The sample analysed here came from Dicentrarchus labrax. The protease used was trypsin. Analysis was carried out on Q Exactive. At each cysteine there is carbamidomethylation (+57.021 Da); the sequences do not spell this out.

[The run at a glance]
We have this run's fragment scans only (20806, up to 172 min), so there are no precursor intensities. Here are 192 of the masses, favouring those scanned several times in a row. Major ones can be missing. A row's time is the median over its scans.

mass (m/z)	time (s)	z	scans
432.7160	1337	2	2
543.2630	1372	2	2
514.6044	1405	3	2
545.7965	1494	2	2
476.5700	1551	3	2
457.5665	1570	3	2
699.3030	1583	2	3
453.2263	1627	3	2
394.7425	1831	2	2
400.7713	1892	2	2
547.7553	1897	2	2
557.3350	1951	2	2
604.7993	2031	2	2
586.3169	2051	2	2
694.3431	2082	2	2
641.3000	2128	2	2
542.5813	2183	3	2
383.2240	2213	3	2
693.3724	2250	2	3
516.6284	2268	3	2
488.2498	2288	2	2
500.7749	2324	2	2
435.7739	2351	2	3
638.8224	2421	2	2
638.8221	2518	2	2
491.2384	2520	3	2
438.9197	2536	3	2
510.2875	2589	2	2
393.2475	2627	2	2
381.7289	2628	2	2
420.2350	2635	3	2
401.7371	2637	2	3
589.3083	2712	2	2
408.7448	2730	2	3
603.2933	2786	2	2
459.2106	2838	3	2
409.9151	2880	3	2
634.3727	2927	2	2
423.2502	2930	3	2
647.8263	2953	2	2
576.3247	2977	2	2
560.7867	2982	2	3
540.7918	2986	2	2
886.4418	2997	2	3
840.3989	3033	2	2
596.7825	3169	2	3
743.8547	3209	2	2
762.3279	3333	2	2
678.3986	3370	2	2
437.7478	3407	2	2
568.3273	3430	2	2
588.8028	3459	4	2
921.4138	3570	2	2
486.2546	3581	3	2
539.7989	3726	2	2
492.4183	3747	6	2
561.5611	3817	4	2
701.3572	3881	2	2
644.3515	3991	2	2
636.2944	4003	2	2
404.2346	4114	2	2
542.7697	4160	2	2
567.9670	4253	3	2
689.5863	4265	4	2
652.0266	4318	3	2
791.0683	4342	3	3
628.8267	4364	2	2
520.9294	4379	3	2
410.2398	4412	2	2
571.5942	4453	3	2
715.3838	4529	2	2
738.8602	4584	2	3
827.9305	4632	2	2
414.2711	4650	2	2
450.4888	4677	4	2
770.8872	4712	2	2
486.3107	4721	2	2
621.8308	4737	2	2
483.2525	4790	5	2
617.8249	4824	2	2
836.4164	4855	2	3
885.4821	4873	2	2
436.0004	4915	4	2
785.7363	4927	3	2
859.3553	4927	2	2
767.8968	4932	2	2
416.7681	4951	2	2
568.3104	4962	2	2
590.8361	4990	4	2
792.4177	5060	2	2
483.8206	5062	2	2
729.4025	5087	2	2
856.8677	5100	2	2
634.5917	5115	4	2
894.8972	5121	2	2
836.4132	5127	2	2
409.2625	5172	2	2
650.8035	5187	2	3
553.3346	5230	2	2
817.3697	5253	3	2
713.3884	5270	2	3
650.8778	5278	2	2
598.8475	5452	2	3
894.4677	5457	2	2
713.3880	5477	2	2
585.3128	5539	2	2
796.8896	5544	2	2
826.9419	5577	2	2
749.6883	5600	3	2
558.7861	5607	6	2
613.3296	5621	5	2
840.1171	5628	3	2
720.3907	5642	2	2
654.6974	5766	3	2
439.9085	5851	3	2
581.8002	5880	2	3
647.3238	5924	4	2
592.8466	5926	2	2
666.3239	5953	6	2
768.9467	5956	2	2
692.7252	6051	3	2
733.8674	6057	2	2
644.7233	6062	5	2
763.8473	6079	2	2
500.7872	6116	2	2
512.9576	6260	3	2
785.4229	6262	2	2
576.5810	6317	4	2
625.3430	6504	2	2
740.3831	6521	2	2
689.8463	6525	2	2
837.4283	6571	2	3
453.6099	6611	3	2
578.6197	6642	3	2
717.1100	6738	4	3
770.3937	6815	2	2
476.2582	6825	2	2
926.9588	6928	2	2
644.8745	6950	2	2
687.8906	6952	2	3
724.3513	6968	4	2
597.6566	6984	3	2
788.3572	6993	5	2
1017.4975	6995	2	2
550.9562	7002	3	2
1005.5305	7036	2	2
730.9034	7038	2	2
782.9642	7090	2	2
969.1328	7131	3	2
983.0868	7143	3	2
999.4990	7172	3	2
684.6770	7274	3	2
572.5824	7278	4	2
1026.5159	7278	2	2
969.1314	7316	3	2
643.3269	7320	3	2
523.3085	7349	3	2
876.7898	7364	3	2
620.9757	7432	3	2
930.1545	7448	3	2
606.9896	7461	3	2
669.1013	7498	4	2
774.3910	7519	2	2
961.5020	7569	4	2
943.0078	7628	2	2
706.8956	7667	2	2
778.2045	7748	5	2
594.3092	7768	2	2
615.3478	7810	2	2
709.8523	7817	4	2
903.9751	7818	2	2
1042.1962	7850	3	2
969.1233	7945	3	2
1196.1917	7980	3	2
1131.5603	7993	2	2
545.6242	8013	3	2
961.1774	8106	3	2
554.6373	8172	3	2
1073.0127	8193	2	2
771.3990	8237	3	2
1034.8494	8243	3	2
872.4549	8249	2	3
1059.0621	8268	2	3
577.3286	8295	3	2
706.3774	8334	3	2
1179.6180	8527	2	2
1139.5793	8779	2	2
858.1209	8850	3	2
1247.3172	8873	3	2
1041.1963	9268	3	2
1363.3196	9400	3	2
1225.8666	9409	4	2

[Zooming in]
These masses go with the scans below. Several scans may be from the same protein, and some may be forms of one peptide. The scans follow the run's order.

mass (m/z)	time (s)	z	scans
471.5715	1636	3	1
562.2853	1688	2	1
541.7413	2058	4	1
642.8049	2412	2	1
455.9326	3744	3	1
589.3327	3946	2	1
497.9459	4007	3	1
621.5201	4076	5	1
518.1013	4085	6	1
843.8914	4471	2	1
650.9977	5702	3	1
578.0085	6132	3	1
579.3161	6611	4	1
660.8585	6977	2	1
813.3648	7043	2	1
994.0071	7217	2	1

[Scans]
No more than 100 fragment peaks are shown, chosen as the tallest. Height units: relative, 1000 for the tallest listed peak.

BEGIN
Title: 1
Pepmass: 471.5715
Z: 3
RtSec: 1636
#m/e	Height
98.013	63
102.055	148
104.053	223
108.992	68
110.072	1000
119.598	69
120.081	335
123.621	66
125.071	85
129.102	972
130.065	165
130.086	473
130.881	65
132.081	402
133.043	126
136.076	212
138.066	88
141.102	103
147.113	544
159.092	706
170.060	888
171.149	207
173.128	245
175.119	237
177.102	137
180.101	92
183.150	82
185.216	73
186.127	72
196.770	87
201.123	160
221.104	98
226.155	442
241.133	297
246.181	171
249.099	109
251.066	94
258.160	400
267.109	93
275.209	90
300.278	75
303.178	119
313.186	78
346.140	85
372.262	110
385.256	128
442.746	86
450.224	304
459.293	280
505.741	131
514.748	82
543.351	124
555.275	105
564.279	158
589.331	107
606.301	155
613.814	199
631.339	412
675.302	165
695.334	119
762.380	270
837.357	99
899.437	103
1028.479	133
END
Likeliest peptide: WVVEHMGDSPKK
Confidence: 0.99
Fragment assignments: 102.055 (imm E), 104.053 (imm M), 110.072 (imm H), 129.102 (y1-H2O), 130.086 (y1-NH3), 147.113 (y1), 159.092 (imm W), 226.155 (PK internal), 249.099 (EH-H2O internal), 258.160 (a2), 267.109 (EH internal), 275.209 (y2), 313.186 (SPK internal), 372.262 (y3), 450.224 (y8²⁺), 459.293 (y4), 505.741 (y9-H2O²⁺), 514.748 (y9²⁺), 555.275 (y10-H2O²⁺), 564.279 (y10²⁺), 613.814 (y11²⁺), 631.339 (y6), 762.380 (y7), 899.437 (y8), 1028.479 (y9)

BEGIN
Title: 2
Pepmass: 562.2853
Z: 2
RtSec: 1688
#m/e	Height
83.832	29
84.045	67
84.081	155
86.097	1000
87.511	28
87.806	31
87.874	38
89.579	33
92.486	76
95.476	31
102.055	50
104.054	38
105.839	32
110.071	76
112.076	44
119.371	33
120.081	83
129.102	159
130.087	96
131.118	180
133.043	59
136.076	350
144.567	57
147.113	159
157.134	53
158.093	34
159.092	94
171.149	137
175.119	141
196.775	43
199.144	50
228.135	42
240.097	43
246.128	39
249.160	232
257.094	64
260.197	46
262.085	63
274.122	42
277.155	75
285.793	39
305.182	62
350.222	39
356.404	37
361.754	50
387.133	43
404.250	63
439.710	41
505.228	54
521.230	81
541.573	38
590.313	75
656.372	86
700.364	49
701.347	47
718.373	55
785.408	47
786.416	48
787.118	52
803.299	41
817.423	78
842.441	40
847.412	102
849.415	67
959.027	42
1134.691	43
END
Likeliest peptide: LYEQADVSAK
Confidence: 0.99
Fragment assignments: 84.045 (imm E-H2O), 84.081 (imm K-NH3), 86.097 (imm L/I), 102.055 (imm E), 129.102 (y1-H2O), 130.087 (y1-NH3), 136.076 (imm Y), 147.113 (y1), 249.160 (a2), 277.155 (b2), 305.182 (y3), 404.250 (y4), 590.313 (y6), 700.364 (y7-H2O), 701.347 (y7-NH3), 718.373 (y7), 847.412 (y8)

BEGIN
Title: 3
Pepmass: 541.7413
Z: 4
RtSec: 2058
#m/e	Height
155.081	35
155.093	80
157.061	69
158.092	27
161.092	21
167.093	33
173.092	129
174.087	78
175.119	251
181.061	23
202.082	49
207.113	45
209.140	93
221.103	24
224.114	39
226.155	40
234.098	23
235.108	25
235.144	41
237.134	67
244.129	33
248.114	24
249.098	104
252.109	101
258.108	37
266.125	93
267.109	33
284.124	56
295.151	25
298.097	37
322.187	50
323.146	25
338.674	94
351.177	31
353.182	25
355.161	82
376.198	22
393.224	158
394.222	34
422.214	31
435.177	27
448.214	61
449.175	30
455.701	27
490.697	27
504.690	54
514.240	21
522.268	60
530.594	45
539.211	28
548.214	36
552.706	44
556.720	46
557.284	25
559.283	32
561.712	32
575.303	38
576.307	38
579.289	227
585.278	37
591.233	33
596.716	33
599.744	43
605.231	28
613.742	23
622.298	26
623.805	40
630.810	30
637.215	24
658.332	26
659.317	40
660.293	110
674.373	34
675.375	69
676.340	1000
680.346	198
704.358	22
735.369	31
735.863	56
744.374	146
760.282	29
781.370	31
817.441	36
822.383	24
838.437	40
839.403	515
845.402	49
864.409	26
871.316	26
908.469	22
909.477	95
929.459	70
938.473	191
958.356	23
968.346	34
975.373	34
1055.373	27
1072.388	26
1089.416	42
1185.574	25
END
Likeliest peptide: NSQCHNYAGGHVYPGEAFR
Confidence: 0.99
Fragment assignments: 155.081 (PG internal), 158.092 (y1-NH3), 174.087 (a2), 175.119 (y1), 202.082 (b2), 207.113 (YA-CO internal), 209.140 (HV-CO internal), 224.114 (HN-CO internal), 235.108 (YA internal), 237.134 (HV internal), 252.109 (HN internal), 258.108 (GEA internal), 284.124 (PGE internal), 298.097 (CH internal), 322.187 (y2), 323.146 (AGGH internal), 338.674 (y6²⁺), 351.177 (GGHV internal), 355.161 (PGEA internal), 376.198 (y3-NH3), 393.224 (y3), 522.268 (y4), 579.289 (y5), 605.231 (b11-NH3²⁺), 613.742 (b11²⁺), 622.298 (y12-NH3²⁺), 630.810 (y12²⁺), 658.332 (y6-H2O), 659.317 (y6-NH3), 676.340 (y6), 822.383 (y7-NH3), 839.403 (y7), 938.473 (y8), 975.373 (b8), 1072.388 (b10-NH3), 1089.416 (b10)

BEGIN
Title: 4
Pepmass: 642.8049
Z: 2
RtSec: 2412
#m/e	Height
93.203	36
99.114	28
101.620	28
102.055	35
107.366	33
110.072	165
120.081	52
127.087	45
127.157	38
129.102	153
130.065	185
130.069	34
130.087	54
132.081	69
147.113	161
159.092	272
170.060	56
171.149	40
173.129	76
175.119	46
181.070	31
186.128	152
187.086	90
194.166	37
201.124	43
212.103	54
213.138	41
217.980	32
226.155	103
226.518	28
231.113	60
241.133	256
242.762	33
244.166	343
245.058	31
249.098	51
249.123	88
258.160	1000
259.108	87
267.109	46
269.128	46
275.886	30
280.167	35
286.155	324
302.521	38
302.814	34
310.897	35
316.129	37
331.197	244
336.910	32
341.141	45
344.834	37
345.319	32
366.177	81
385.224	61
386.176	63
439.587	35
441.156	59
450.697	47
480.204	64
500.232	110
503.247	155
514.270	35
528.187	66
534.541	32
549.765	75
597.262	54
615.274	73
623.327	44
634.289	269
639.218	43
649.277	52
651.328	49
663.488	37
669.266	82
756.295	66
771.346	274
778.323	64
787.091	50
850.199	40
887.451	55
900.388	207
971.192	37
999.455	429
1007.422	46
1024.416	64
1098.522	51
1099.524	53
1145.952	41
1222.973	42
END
Against scan 1, the neutral mass is about 128.10 Da lighter. The peaks in common include that scan's y1. Shifted by that mass: that scan's y3 to 244.166 (y2 here), y4 to 331.197 (y3 here), y6 to 503.247 (y5 here), y7 to 634.289 (y6 here), y8 to 771.346 (y7 here).
Likeliest peptide: WVVEHMGDSPK
Confidence: 0.99
Fragment assignments: 102.055 (imm E), 110.072 (imm H), 129.102 (y1-H2O), 130.087 (y1-NH3), 147.113 (y1), 159.092 (imm W), 226.155 (y2-H2O), 244.166 (y2), 249.098 (EH-H2O internal), 258.160 (a2), 267.109 (EH internal), 286.155 (b2), 331.197 (y3), 366.177 (VEH internal), 385.224 (b3), 386.176 (y7²⁺), 441.156 (HMGD internal), 450.697 (y8²⁺), 500.232 (y9²⁺), 503.247 (y5), 514.270 (b4), 549.765 (y10²⁺), 623.327 (a5), 634.289 (y6), 651.328 (b5), 771.346 (y7), 900.388 (y8), 999.455 (y9), 1098.522 (y10), 1099.524 (y10 13C)

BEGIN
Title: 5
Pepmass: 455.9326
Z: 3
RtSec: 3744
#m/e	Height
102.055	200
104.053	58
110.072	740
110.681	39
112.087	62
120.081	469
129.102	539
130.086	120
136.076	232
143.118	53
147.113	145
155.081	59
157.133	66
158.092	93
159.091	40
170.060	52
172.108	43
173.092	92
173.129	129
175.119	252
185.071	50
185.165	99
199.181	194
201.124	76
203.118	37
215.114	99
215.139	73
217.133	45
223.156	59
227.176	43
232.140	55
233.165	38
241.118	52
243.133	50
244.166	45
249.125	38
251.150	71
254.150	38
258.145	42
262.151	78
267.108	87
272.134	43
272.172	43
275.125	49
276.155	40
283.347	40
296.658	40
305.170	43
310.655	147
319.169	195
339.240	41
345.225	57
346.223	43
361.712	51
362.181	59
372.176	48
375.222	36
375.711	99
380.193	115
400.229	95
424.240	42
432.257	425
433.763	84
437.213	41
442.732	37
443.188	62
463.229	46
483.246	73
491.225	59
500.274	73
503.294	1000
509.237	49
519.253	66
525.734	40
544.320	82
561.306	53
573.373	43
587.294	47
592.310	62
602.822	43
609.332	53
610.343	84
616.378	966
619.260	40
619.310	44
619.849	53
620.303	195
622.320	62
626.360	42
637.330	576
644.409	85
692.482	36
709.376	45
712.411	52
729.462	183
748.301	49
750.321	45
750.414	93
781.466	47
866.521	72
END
Likeliest peptide: KELEHLLASIGR
Confidence: 0.99
Fragment assignments: 102.055 (imm E), 110.072 (imm H), 112.087 (imm R-NH3), 158.092 (y1-NH3), 173.129 (SI-CO internal), 175.119 (y1), 199.181 (LL-CO internal), 201.124 (SI internal), 215.114 (y2-NH3), 215.139 (EL-CO internal), 223.156 (HL-CO internal), 227.176 (LL internal), 232.140 (y2), 241.118 (b2-NH3), 243.133 (EL internal), 251.150 (HL internal), 258.145 (b2), 267.108 (EH internal), 310.655 (b5-NH3²⁺), 319.169 (b5²⁺), 345.225 (y3), 362.181 (LEH-H2O internal), 372.176 (ELE internal), 375.711 (b6²⁺), 380.193 (LEH internal), 432.257 (y4), 433.763 (y8²⁺), 483.246 (b4-NH3), 500.274 (b4), 503.294 (y5), 509.237 (ELEH internal), 609.332 (a5), 610.343 (y11-H2O²⁺), 616.378 (y6), 620.303 (b5-NH3), 637.330 (b5), 729.462 (y7), 750.414 (b6), 866.521 (y8)

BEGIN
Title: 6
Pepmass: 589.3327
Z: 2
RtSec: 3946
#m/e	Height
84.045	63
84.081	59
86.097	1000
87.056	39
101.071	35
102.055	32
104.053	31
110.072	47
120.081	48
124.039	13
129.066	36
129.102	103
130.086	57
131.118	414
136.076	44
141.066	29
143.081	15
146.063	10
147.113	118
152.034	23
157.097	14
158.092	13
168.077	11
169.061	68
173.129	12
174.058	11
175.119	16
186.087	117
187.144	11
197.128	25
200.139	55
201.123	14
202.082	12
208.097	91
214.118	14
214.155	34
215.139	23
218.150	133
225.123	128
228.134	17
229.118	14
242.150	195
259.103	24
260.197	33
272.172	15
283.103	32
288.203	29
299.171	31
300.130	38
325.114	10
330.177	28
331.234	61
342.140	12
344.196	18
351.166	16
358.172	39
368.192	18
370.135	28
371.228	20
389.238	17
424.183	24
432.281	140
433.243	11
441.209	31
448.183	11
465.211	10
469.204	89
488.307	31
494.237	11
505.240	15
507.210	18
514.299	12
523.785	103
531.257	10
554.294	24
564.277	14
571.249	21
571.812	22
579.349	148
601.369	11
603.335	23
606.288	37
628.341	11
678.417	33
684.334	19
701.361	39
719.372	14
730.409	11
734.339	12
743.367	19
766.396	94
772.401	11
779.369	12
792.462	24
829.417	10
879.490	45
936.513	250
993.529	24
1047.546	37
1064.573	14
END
Likeliest peptide: LQGSNVFTIAK
Confidence: 0.99
Fragment assignments: 84.045 (imm Q-NH3), 84.081 (imm K-NH3), 86.097 (imm L/I), 87.056 (imm N), 101.071 (imm Q), 120.081 (imm F), 129.102 (y1-H2O), 130.086 (y1-NH3), 147.113 (y1), 187.144 (TI-CO internal), 197.128 (TI-H2O internal), 200.139 (y2-H2O), 201.123 (y2-NH3), 202.082 (SN internal), 214.118 (NV internal), 214.155 (a2), 215.139 (TI internal), 218.150 (y2), 225.123 (b2-NH3), 242.150 (b2), 259.103 (GSN internal), 299.171 (b3), 331.234 (y3), 358.172 (GSNV internal), 368.192 (b4-H2O), 432.281 (y4), 433.243 (FTIA internal), 523.785 (y10-H2O²⁺), 579.349 (y5), 678.417 (y6), 792.462 (y7), 829.417 (b8-H2O), 879.490 (y8), 936.513 (y9), 1047.546 (y10-NH3), 1064.573 (y10)
Probable second peptide in the scan: GQNIYDVELK [z=2] - 186.087 (b2), 260.197 (y2), 300.130 (b3), 389.238 (y3), 488.307 (y4), 603.335 (y5), 766.396 (y6), 993.529 (y8)

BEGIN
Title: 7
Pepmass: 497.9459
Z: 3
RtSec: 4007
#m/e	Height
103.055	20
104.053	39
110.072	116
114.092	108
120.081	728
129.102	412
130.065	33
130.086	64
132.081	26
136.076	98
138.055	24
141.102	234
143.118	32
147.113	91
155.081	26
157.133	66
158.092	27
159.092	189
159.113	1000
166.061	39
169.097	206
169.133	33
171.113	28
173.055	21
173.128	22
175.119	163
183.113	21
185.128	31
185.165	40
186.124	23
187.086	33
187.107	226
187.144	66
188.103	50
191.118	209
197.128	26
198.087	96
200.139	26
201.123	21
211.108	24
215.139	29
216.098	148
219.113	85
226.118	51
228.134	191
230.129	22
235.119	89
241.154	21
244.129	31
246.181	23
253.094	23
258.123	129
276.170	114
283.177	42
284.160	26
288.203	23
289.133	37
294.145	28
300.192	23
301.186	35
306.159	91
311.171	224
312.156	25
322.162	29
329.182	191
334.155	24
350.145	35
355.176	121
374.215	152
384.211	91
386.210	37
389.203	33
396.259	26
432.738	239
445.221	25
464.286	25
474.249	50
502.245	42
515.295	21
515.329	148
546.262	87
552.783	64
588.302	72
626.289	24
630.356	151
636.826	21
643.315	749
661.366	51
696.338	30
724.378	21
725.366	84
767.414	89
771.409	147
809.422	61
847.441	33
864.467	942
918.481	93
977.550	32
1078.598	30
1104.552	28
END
Likeliest peptide: SVINTIPHDLVQR
Confidence: 0.99
Fragment assignments: 110.072 (imm H), 158.092 (y1-NH3), 159.113 (a2), 169.097 (b2-H2O), 175.119 (y1), 187.107 (b2), 300.192 (b3), 311.171 (INT-H2O internal), 329.182 (INT internal), 350.145 (PHD internal), 384.211 (y6²⁺), 432.738 (y7²⁺), 515.329 (y4), 630.356 (y5), 767.414 (y6), 847.441 (y7-NH3), 864.467 (y7), 977.550 (y8), 1078.598 (y9)

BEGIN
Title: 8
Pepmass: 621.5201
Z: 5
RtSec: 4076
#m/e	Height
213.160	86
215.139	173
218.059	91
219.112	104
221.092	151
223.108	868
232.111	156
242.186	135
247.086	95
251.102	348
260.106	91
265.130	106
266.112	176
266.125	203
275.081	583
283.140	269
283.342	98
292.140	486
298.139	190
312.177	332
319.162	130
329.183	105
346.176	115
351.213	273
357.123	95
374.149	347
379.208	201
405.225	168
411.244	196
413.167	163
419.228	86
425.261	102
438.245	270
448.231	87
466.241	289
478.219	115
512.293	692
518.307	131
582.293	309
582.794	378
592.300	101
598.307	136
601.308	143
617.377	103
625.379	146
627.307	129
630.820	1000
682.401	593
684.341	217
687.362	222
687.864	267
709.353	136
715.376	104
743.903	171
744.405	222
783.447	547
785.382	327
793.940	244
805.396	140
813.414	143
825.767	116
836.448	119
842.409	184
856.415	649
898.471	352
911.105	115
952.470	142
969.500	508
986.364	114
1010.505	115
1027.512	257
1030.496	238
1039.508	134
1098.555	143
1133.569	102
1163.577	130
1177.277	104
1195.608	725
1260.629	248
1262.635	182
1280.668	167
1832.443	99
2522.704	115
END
Likeliest peptide: YSLAGHPSQNQLHFSLKPAEDTGLTVHR
Confidence: 0.90
Fragment assignments: 223.108 (a2), 251.102 (b2), 266.125 (AGH internal), 292.140 (GHP internal), 298.139 (PAE internal), 312.177 (y2), 329.183 (SLAG internal), 346.176 (b3-H2O), 379.208 (QLH internal), 411.244 (y3), 413.167 (PAED internal), 512.293 (y4), 598.307 (y11²⁺), 625.379 (y5), 682.401 (y6), 783.447 (y7), 825.767 (y22³⁺), 898.471 (y8), 1027.512 (y9), 1098.555 (y10), 1195.608 (y11)

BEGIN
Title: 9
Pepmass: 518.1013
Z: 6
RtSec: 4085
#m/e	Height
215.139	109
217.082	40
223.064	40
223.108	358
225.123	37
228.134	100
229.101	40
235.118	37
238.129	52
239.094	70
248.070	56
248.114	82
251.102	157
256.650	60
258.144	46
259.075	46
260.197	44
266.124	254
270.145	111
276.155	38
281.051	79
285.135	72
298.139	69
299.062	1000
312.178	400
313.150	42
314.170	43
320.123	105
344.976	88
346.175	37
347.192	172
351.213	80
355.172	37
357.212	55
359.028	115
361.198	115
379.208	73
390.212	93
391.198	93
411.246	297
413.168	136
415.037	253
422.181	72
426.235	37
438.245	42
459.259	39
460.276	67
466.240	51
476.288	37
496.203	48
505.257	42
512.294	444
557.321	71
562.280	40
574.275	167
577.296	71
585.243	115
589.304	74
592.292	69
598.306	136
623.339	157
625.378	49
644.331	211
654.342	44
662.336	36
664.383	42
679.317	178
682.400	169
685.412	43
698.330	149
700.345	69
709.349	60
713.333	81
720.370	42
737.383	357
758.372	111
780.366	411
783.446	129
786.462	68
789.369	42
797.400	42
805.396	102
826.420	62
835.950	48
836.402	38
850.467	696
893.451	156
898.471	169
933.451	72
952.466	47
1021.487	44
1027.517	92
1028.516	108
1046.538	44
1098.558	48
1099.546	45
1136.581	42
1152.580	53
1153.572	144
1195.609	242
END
The same neutral mass as scan 8, at another charge and at about the same time. Shared peaks include that scan's y5, y6, y7, y8, y9, y10, y11 and y11²⁺.
Likeliest peptide: YSLAGHPSQNQLHFSLKPAEDTGLTVHR
Confidence: 0.90
Fragment assignments: 223.108 (a2), 251.102 (b2), 256.650 (y4²⁺), 266.124 (AGH internal), 298.139 (PAE internal), 312.178 (y2), 313.150 (PSQ internal), 346.175 (b3-H2O), 379.208 (QLH internal), 411.246 (y3), 413.168 (PAED internal), 426.235 (KPAE internal), 476.288 (FSLK internal), 505.257 (y9-H2O²⁺), 512.294 (y4), 589.304 (y11-H2O²⁺), 598.306 (y11²⁺), 625.378 (y5), 664.383 (y6-H2O), 682.400 (y6), 783.446 (y7), 835.950 (y15²⁺), 898.471 (y8), 1027.517 (y9), 1028.516 (y9 13C), 1098.558 (y10), 1195.609 (y11)
Probable second peptide in the scan: AILNYIAEK [z=2] - 276.155 (y2), 347.192 (y3), 460.276 (y4), 623.339 (y5), 737.383 (y6), 850.467 (y7)

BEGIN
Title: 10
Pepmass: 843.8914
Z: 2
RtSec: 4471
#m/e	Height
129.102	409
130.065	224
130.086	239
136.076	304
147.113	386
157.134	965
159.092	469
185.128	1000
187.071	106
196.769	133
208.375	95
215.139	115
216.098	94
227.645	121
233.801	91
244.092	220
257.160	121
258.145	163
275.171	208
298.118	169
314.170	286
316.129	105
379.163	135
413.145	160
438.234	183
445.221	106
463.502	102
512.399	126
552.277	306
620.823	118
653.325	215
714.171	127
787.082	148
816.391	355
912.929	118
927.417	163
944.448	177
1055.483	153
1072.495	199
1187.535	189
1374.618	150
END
Likeliest peptide: ALEWDQQYTNYQK
Confidence: 0.99
Fragment assignments: 129.102 (y1-H2O), 130.086 (y1-NH3), 136.076 (imm Y), 147.113 (y1), 157.134 (a2), 159.092 (imm W), 185.128 (b2), 216.098 (TN internal), 244.092 (DQ internal), 257.160 (y2-H2O), 258.145 (y2-NH3), 275.171 (y2), 298.118 (EW-H2O internal), 314.170 (b3), 316.129 (EW internal), 379.163 (YTN internal), 438.234 (y3), 552.277 (y4), 653.325 (y5), 816.391 (y6), 927.417 (y7-NH3), 944.448 (y7), 1055.483 (y8-NH3), 1072.495 (y8), 1187.535 (y9)

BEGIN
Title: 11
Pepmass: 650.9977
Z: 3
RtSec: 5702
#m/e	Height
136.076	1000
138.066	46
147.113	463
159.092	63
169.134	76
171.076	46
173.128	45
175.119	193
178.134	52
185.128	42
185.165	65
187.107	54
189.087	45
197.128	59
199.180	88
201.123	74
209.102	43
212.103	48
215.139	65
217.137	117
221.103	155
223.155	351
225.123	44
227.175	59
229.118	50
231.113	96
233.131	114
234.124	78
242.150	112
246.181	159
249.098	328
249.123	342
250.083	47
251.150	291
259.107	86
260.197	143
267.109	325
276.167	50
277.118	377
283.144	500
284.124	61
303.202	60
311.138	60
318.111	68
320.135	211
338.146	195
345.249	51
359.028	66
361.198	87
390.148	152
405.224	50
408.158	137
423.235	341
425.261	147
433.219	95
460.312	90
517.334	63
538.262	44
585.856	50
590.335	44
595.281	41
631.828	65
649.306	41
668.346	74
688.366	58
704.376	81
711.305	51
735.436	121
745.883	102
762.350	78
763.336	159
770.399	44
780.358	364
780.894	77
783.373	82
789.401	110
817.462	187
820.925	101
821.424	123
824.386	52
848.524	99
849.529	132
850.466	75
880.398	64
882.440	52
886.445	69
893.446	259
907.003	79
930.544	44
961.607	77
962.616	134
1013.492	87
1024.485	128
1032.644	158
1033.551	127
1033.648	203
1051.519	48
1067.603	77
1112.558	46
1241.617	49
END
Likeliest peptide: YFTDQTQHILNNMVVK
Confidence: 0.99
Fragment assignments: 136.076 (imm Y), 147.113 (y1), 173.128 (y3²⁺), 246.181 (y2), 283.144 (a2), 311.138 (b2), 345.249 (y3), 590.335 (y5), 704.376 (y6), 770.399 (y13²⁺), 817.462 (y7), 820.925 (y14²⁺), 821.424 (y14²⁺ 13C), 930.544 (y8), 1067.603 (y9)

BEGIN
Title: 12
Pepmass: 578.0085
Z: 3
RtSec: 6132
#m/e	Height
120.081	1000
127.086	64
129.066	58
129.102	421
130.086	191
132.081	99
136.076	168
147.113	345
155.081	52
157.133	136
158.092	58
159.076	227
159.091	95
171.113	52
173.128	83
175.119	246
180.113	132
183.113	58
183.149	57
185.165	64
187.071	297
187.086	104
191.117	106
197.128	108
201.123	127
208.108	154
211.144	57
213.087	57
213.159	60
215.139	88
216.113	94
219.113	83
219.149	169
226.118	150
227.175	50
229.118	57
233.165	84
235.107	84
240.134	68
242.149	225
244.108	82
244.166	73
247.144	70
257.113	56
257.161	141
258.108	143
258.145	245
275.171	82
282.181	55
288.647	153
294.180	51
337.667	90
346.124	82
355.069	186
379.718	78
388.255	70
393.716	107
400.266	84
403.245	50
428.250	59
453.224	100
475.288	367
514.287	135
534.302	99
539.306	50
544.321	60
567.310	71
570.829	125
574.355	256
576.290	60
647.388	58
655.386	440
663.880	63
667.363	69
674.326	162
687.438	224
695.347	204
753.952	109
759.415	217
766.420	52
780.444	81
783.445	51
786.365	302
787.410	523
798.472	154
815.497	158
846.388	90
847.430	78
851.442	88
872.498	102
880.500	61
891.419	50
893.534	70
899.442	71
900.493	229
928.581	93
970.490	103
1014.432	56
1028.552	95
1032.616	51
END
Likeliest peptide: QPPRDPLLQLVSLQK
Confidence: 0.99
Fragment assignments: 129.102 (y1-H2O), 130.086 (y1-NH3), 147.113 (y1), 208.108 (b2-H2O), 226.118 (b2), 257.161 (y2-H2O), 258.145 (y2-NH3), 275.171 (y2), 288.647 (b5-H2O²⁺), 337.667 (b6-NH3²⁺), 388.255 (y3), 393.716 (b7-H2O²⁺), 428.250 (QLVS internal), 475.288 (y4), 514.287 (b9-H2O²⁺), 570.829 (b10-H2O²⁺), 574.355 (y5), 576.290 (b5-H2O), 663.880 (b12-H2O²⁺), 674.326 (b6-NH3), 687.438 (y6), 753.952 (y13²⁺), 787.410 (b7-NH3), 798.472 (y7-NH3), 815.497 (y7), 900.493 (b8-NH3), 928.581 (y8), 1028.552 (b9-NH3)

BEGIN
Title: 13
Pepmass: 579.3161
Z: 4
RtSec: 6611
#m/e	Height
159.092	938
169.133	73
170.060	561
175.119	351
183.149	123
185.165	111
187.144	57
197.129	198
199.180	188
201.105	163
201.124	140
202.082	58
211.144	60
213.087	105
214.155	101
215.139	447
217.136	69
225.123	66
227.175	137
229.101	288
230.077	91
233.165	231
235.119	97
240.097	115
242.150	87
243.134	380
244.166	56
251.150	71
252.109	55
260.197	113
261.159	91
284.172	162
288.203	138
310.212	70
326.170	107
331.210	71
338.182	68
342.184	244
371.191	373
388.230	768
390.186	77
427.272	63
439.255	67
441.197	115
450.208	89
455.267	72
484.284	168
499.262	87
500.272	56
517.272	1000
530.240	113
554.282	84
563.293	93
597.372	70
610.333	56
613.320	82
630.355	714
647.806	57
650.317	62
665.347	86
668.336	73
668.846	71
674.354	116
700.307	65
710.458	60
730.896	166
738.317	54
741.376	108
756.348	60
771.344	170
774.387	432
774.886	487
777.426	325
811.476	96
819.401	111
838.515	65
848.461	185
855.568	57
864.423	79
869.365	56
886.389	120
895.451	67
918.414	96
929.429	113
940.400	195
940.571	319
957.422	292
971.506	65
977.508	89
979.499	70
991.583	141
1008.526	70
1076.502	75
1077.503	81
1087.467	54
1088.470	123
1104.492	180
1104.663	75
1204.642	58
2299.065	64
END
Likeliest peptide: IEQLEQLLEENHQIISHIK
Confidence: 0.90
Fragment assignments: 215.139 (a2), 225.123 (b2-H2O), 243.134 (b2), 260.197 (y2), 371.191 (b3), 597.372 (y5), 613.320 (b5), 665.347 (y11-H2O²⁺), 674.354 (y11²⁺), 710.458 (y6), 730.896 (y12²⁺), 741.376 (b6), 838.515 (y7)
Probable second peptide in the scan: WPDREAMAFLEGGVR [z=3] - 175.119 (y1), 331.210 (y3), 388.230 (y4), 517.272 (y5), 630.355 (y6), 777.426 (y7), 848.461 (y8), 886.389 (b7), 957.422 (b8), 979.499 (y9), 1104.492 (b9)

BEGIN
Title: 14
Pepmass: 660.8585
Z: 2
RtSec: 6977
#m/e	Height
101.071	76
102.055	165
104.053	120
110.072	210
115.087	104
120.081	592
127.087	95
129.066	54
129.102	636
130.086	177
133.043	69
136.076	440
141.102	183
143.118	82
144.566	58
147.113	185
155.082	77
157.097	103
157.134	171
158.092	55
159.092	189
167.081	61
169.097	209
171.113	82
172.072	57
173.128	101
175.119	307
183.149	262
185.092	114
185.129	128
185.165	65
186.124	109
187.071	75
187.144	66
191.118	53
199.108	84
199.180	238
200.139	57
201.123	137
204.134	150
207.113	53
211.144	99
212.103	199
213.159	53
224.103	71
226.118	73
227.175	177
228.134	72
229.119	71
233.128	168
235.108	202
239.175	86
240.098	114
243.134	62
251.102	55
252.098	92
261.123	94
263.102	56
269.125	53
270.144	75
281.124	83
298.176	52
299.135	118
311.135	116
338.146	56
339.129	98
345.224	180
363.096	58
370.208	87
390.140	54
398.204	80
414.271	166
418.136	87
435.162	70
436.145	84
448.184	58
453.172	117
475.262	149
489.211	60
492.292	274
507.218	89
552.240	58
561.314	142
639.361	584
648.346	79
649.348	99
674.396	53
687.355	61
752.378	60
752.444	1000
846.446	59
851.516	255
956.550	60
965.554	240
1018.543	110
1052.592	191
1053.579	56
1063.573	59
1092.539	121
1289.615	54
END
Likeliest peptide: NGPSNVLFFGLR
Confidence: 0.99
Fragment assignments: 120.081 (imm F), 158.092 (y1-NH3), 172.072 (b2), 175.119 (y1), 252.098 (b3-NH3), 269.125 (b3), 281.124 (PSN-H2O internal), 299.135 (PSN internal), 338.146 (b4-H2O), 339.129 (b4-NH3), 345.224 (y3), 398.204 (PSNV internal), 453.172 (b5-NH3), 475.262 (y4-NH3), 492.292 (y4), 552.240 (b6-NH3), 639.361 (y5), 752.444 (y6), 851.516 (y7), 965.554 (y8), 1052.592 (y9)

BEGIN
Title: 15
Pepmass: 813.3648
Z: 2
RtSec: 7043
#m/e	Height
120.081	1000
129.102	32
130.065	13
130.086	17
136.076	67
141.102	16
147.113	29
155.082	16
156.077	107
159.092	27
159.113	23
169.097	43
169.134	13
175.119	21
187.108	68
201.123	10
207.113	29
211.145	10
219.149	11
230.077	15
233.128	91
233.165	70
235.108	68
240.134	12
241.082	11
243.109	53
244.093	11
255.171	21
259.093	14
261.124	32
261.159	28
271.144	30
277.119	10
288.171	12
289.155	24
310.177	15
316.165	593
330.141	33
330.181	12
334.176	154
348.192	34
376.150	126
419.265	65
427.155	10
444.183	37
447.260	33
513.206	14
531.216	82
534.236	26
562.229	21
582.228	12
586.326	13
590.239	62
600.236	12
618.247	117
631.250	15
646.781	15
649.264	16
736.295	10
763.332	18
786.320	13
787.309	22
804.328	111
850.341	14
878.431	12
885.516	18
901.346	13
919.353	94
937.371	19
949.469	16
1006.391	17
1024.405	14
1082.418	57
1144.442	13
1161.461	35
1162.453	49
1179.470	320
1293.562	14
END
Likeliest peptide: VSFLPYDWSSNSSH
Confidence: 0.99
Fragment assignments: 120.081 (imm F), 136.076 (imm Y), 156.077 (y1), 159.092 (imm W), 159.113 (a2), 169.097 (b2-H2O), 187.108 (b2), 207.113 (SF-CO internal), 211.145 (LP internal), 233.128 (PY-CO internal), 233.165 (FL-CO internal), 235.108 (SF internal), 243.109 (y2), 261.124 (PY internal), 261.159 (FL internal), 316.165 (b3-H2O), 330.141 (y3), 330.181 (SFL-H2O internal), 334.176 (b3), 348.192 (SFL internal), 376.150 (PYD internal), 419.265 (a4), 427.155 (y4-NH3), 444.183 (y4), 447.260 (b4), 513.206 (y5-H2O), 531.216 (y5), 562.229 (PYDW internal), 590.239 (y10²⁺), 600.236 (y6-H2O), 618.247 (y6), 646.781 (y11²⁺), 649.264 (PYDWS internal), 736.295 (PYDWSS internal), 786.320 (y7-H2O), 804.328 (y7), 901.346 (y8-H2O), 919.353 (y8), 1082.418 (y9), 1161.461 (y10-H2O), 1162.453 (y10-NH3), 1179.470 (y10)

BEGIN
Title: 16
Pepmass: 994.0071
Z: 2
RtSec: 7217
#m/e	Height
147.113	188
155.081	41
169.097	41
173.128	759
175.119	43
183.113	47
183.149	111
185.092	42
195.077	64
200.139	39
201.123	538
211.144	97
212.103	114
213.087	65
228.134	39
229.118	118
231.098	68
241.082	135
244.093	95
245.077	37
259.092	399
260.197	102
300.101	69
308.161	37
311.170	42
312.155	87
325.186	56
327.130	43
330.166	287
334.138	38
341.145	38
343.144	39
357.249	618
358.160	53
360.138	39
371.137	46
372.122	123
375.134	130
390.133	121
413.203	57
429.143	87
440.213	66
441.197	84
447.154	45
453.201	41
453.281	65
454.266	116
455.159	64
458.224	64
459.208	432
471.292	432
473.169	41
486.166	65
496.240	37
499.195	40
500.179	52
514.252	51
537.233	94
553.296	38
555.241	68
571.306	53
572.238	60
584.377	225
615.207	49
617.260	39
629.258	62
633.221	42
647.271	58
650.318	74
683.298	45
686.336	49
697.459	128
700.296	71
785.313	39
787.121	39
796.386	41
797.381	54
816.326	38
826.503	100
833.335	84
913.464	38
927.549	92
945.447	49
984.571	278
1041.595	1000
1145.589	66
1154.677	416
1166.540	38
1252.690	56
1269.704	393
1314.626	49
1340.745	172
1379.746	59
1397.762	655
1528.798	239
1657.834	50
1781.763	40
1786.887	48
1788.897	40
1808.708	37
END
Likeliest peptide: TVEEMGADLGGTEILNPLK
Confidence: 0.99
Fragment assignments: 147.113 (y1), 173.128 (a2), 183.113 (b2-H2O), 183.149 (PL-CO internal), 200.139 (LN-CO internal), 201.123 (b2), 211.144 (PL internal), 212.103 (NP internal), 213.087 (TE-H2O internal), 228.134 (LN internal), 229.118 (VE internal), 231.098 (TE internal), 241.082 (EE-H2O internal), 244.093 (GAD internal), 259.092 (EE internal), 260.197 (y2), 312.155 (b3-H2O), 325.186 (LNP internal), 330.166 (b3), 357.249 (y3), 358.160 (VEE internal), 372.122 (EEM-H2O internal), 375.134 (MGAD internal), 390.133 (EEM internal), 441.197 (b4-H2O), 447.154 (EEMG internal), 453.281 (y4-H2O), 454.266 (y4-NH3), 459.208 (b4), 471.292 (y4), 572.238 (b5-H2O), 584.377 (y5), 629.258 (b6-H2O), 647.271 (b6), 697.459 (y6), 700.296 (b7-H2O), 826.503 (y7), 833.335 (b8), 927.549 (y8), 984.571 (y9), 1041.595 (y10), 1154.677 (y11), 1269.704 (y12), 1340.745 (y13), 1379.746 (y14-H2O), 1397.762 (y14), 1528.798 (y15), 1657.834 (y16), 1786.887 (y17)

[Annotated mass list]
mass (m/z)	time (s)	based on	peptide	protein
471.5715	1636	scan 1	WVVEHMGDSPKK	DEP domain-containing protein (A0A8C4DD34)
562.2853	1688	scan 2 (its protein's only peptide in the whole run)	LYEQADVSAK	exoc4 (rests on one peptide)
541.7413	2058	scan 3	NSQCHNYAGGHVYPGEAFR	prdx4
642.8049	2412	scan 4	WVVEHMGDSPK	DEP domain-containing protein (A0A8C4DD34)
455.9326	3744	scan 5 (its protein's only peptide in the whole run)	KELEHLLASIGR	COMD3 (rests on one peptide)
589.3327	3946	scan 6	LQGSNVFTIAK	ap1b1
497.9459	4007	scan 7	SVINTIPHDLVQR	tmlhe
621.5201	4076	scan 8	YSLAGHPSQNQLHFSLKPAEDTGLTVHR	von Willebrand factor A domain-containing protein 5A (A0A8P4GGA4)
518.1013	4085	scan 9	YSLAGHPSQNQLHFSLKPAEDTGLTVHR	von Willebrand factor A domain-containing protein 5A (A0A8P4GGA4)
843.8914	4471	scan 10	ALEWDQQYTNYQK	man2a2
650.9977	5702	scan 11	YFTDQTQHILNNMVVK	man2a2
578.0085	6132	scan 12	QPPRDPLLQLVSLQK	von Willebrand factor A domain-containing protein 5A (A0A8P4GGA4)
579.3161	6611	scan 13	IEQLEQLLEENHQIISHIK	man2a2
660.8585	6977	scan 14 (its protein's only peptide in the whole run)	NGPSNVLFFGLR	slc25a51b (rests on one peptide)
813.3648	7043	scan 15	VSFLPYDWSSNSSH	DEP domain-containing protein (A0A8C4DD34)
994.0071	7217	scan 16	TVEEMGADLGGTEILNPLK	von Willebrand factor A domain-containing protein 5A (A0A8P4GGA4)

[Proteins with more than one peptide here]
- Scans 1, 4 and 15: 3 peptides of DEP domain-containing protein (zgc:152951, A0A8C4DD34). These scans cover residues 455-466 and 480-493 of its 493 residues.
- Scans 8, 9, 12 and 16: 3 peptides of von Willebrand factor A domain-containing protein 5A (A0A8P4GGA4). These scans cover residues 352-370, 515-542 and 656-670 of its 763 residues.
- Scans 10, 11 and 13: 3 peptides of Alpha-mannosidase (man2a2, A0A8C4GPR9). These scans cover residues 54-72, 187-202 and 432-444 of its 1153 residues.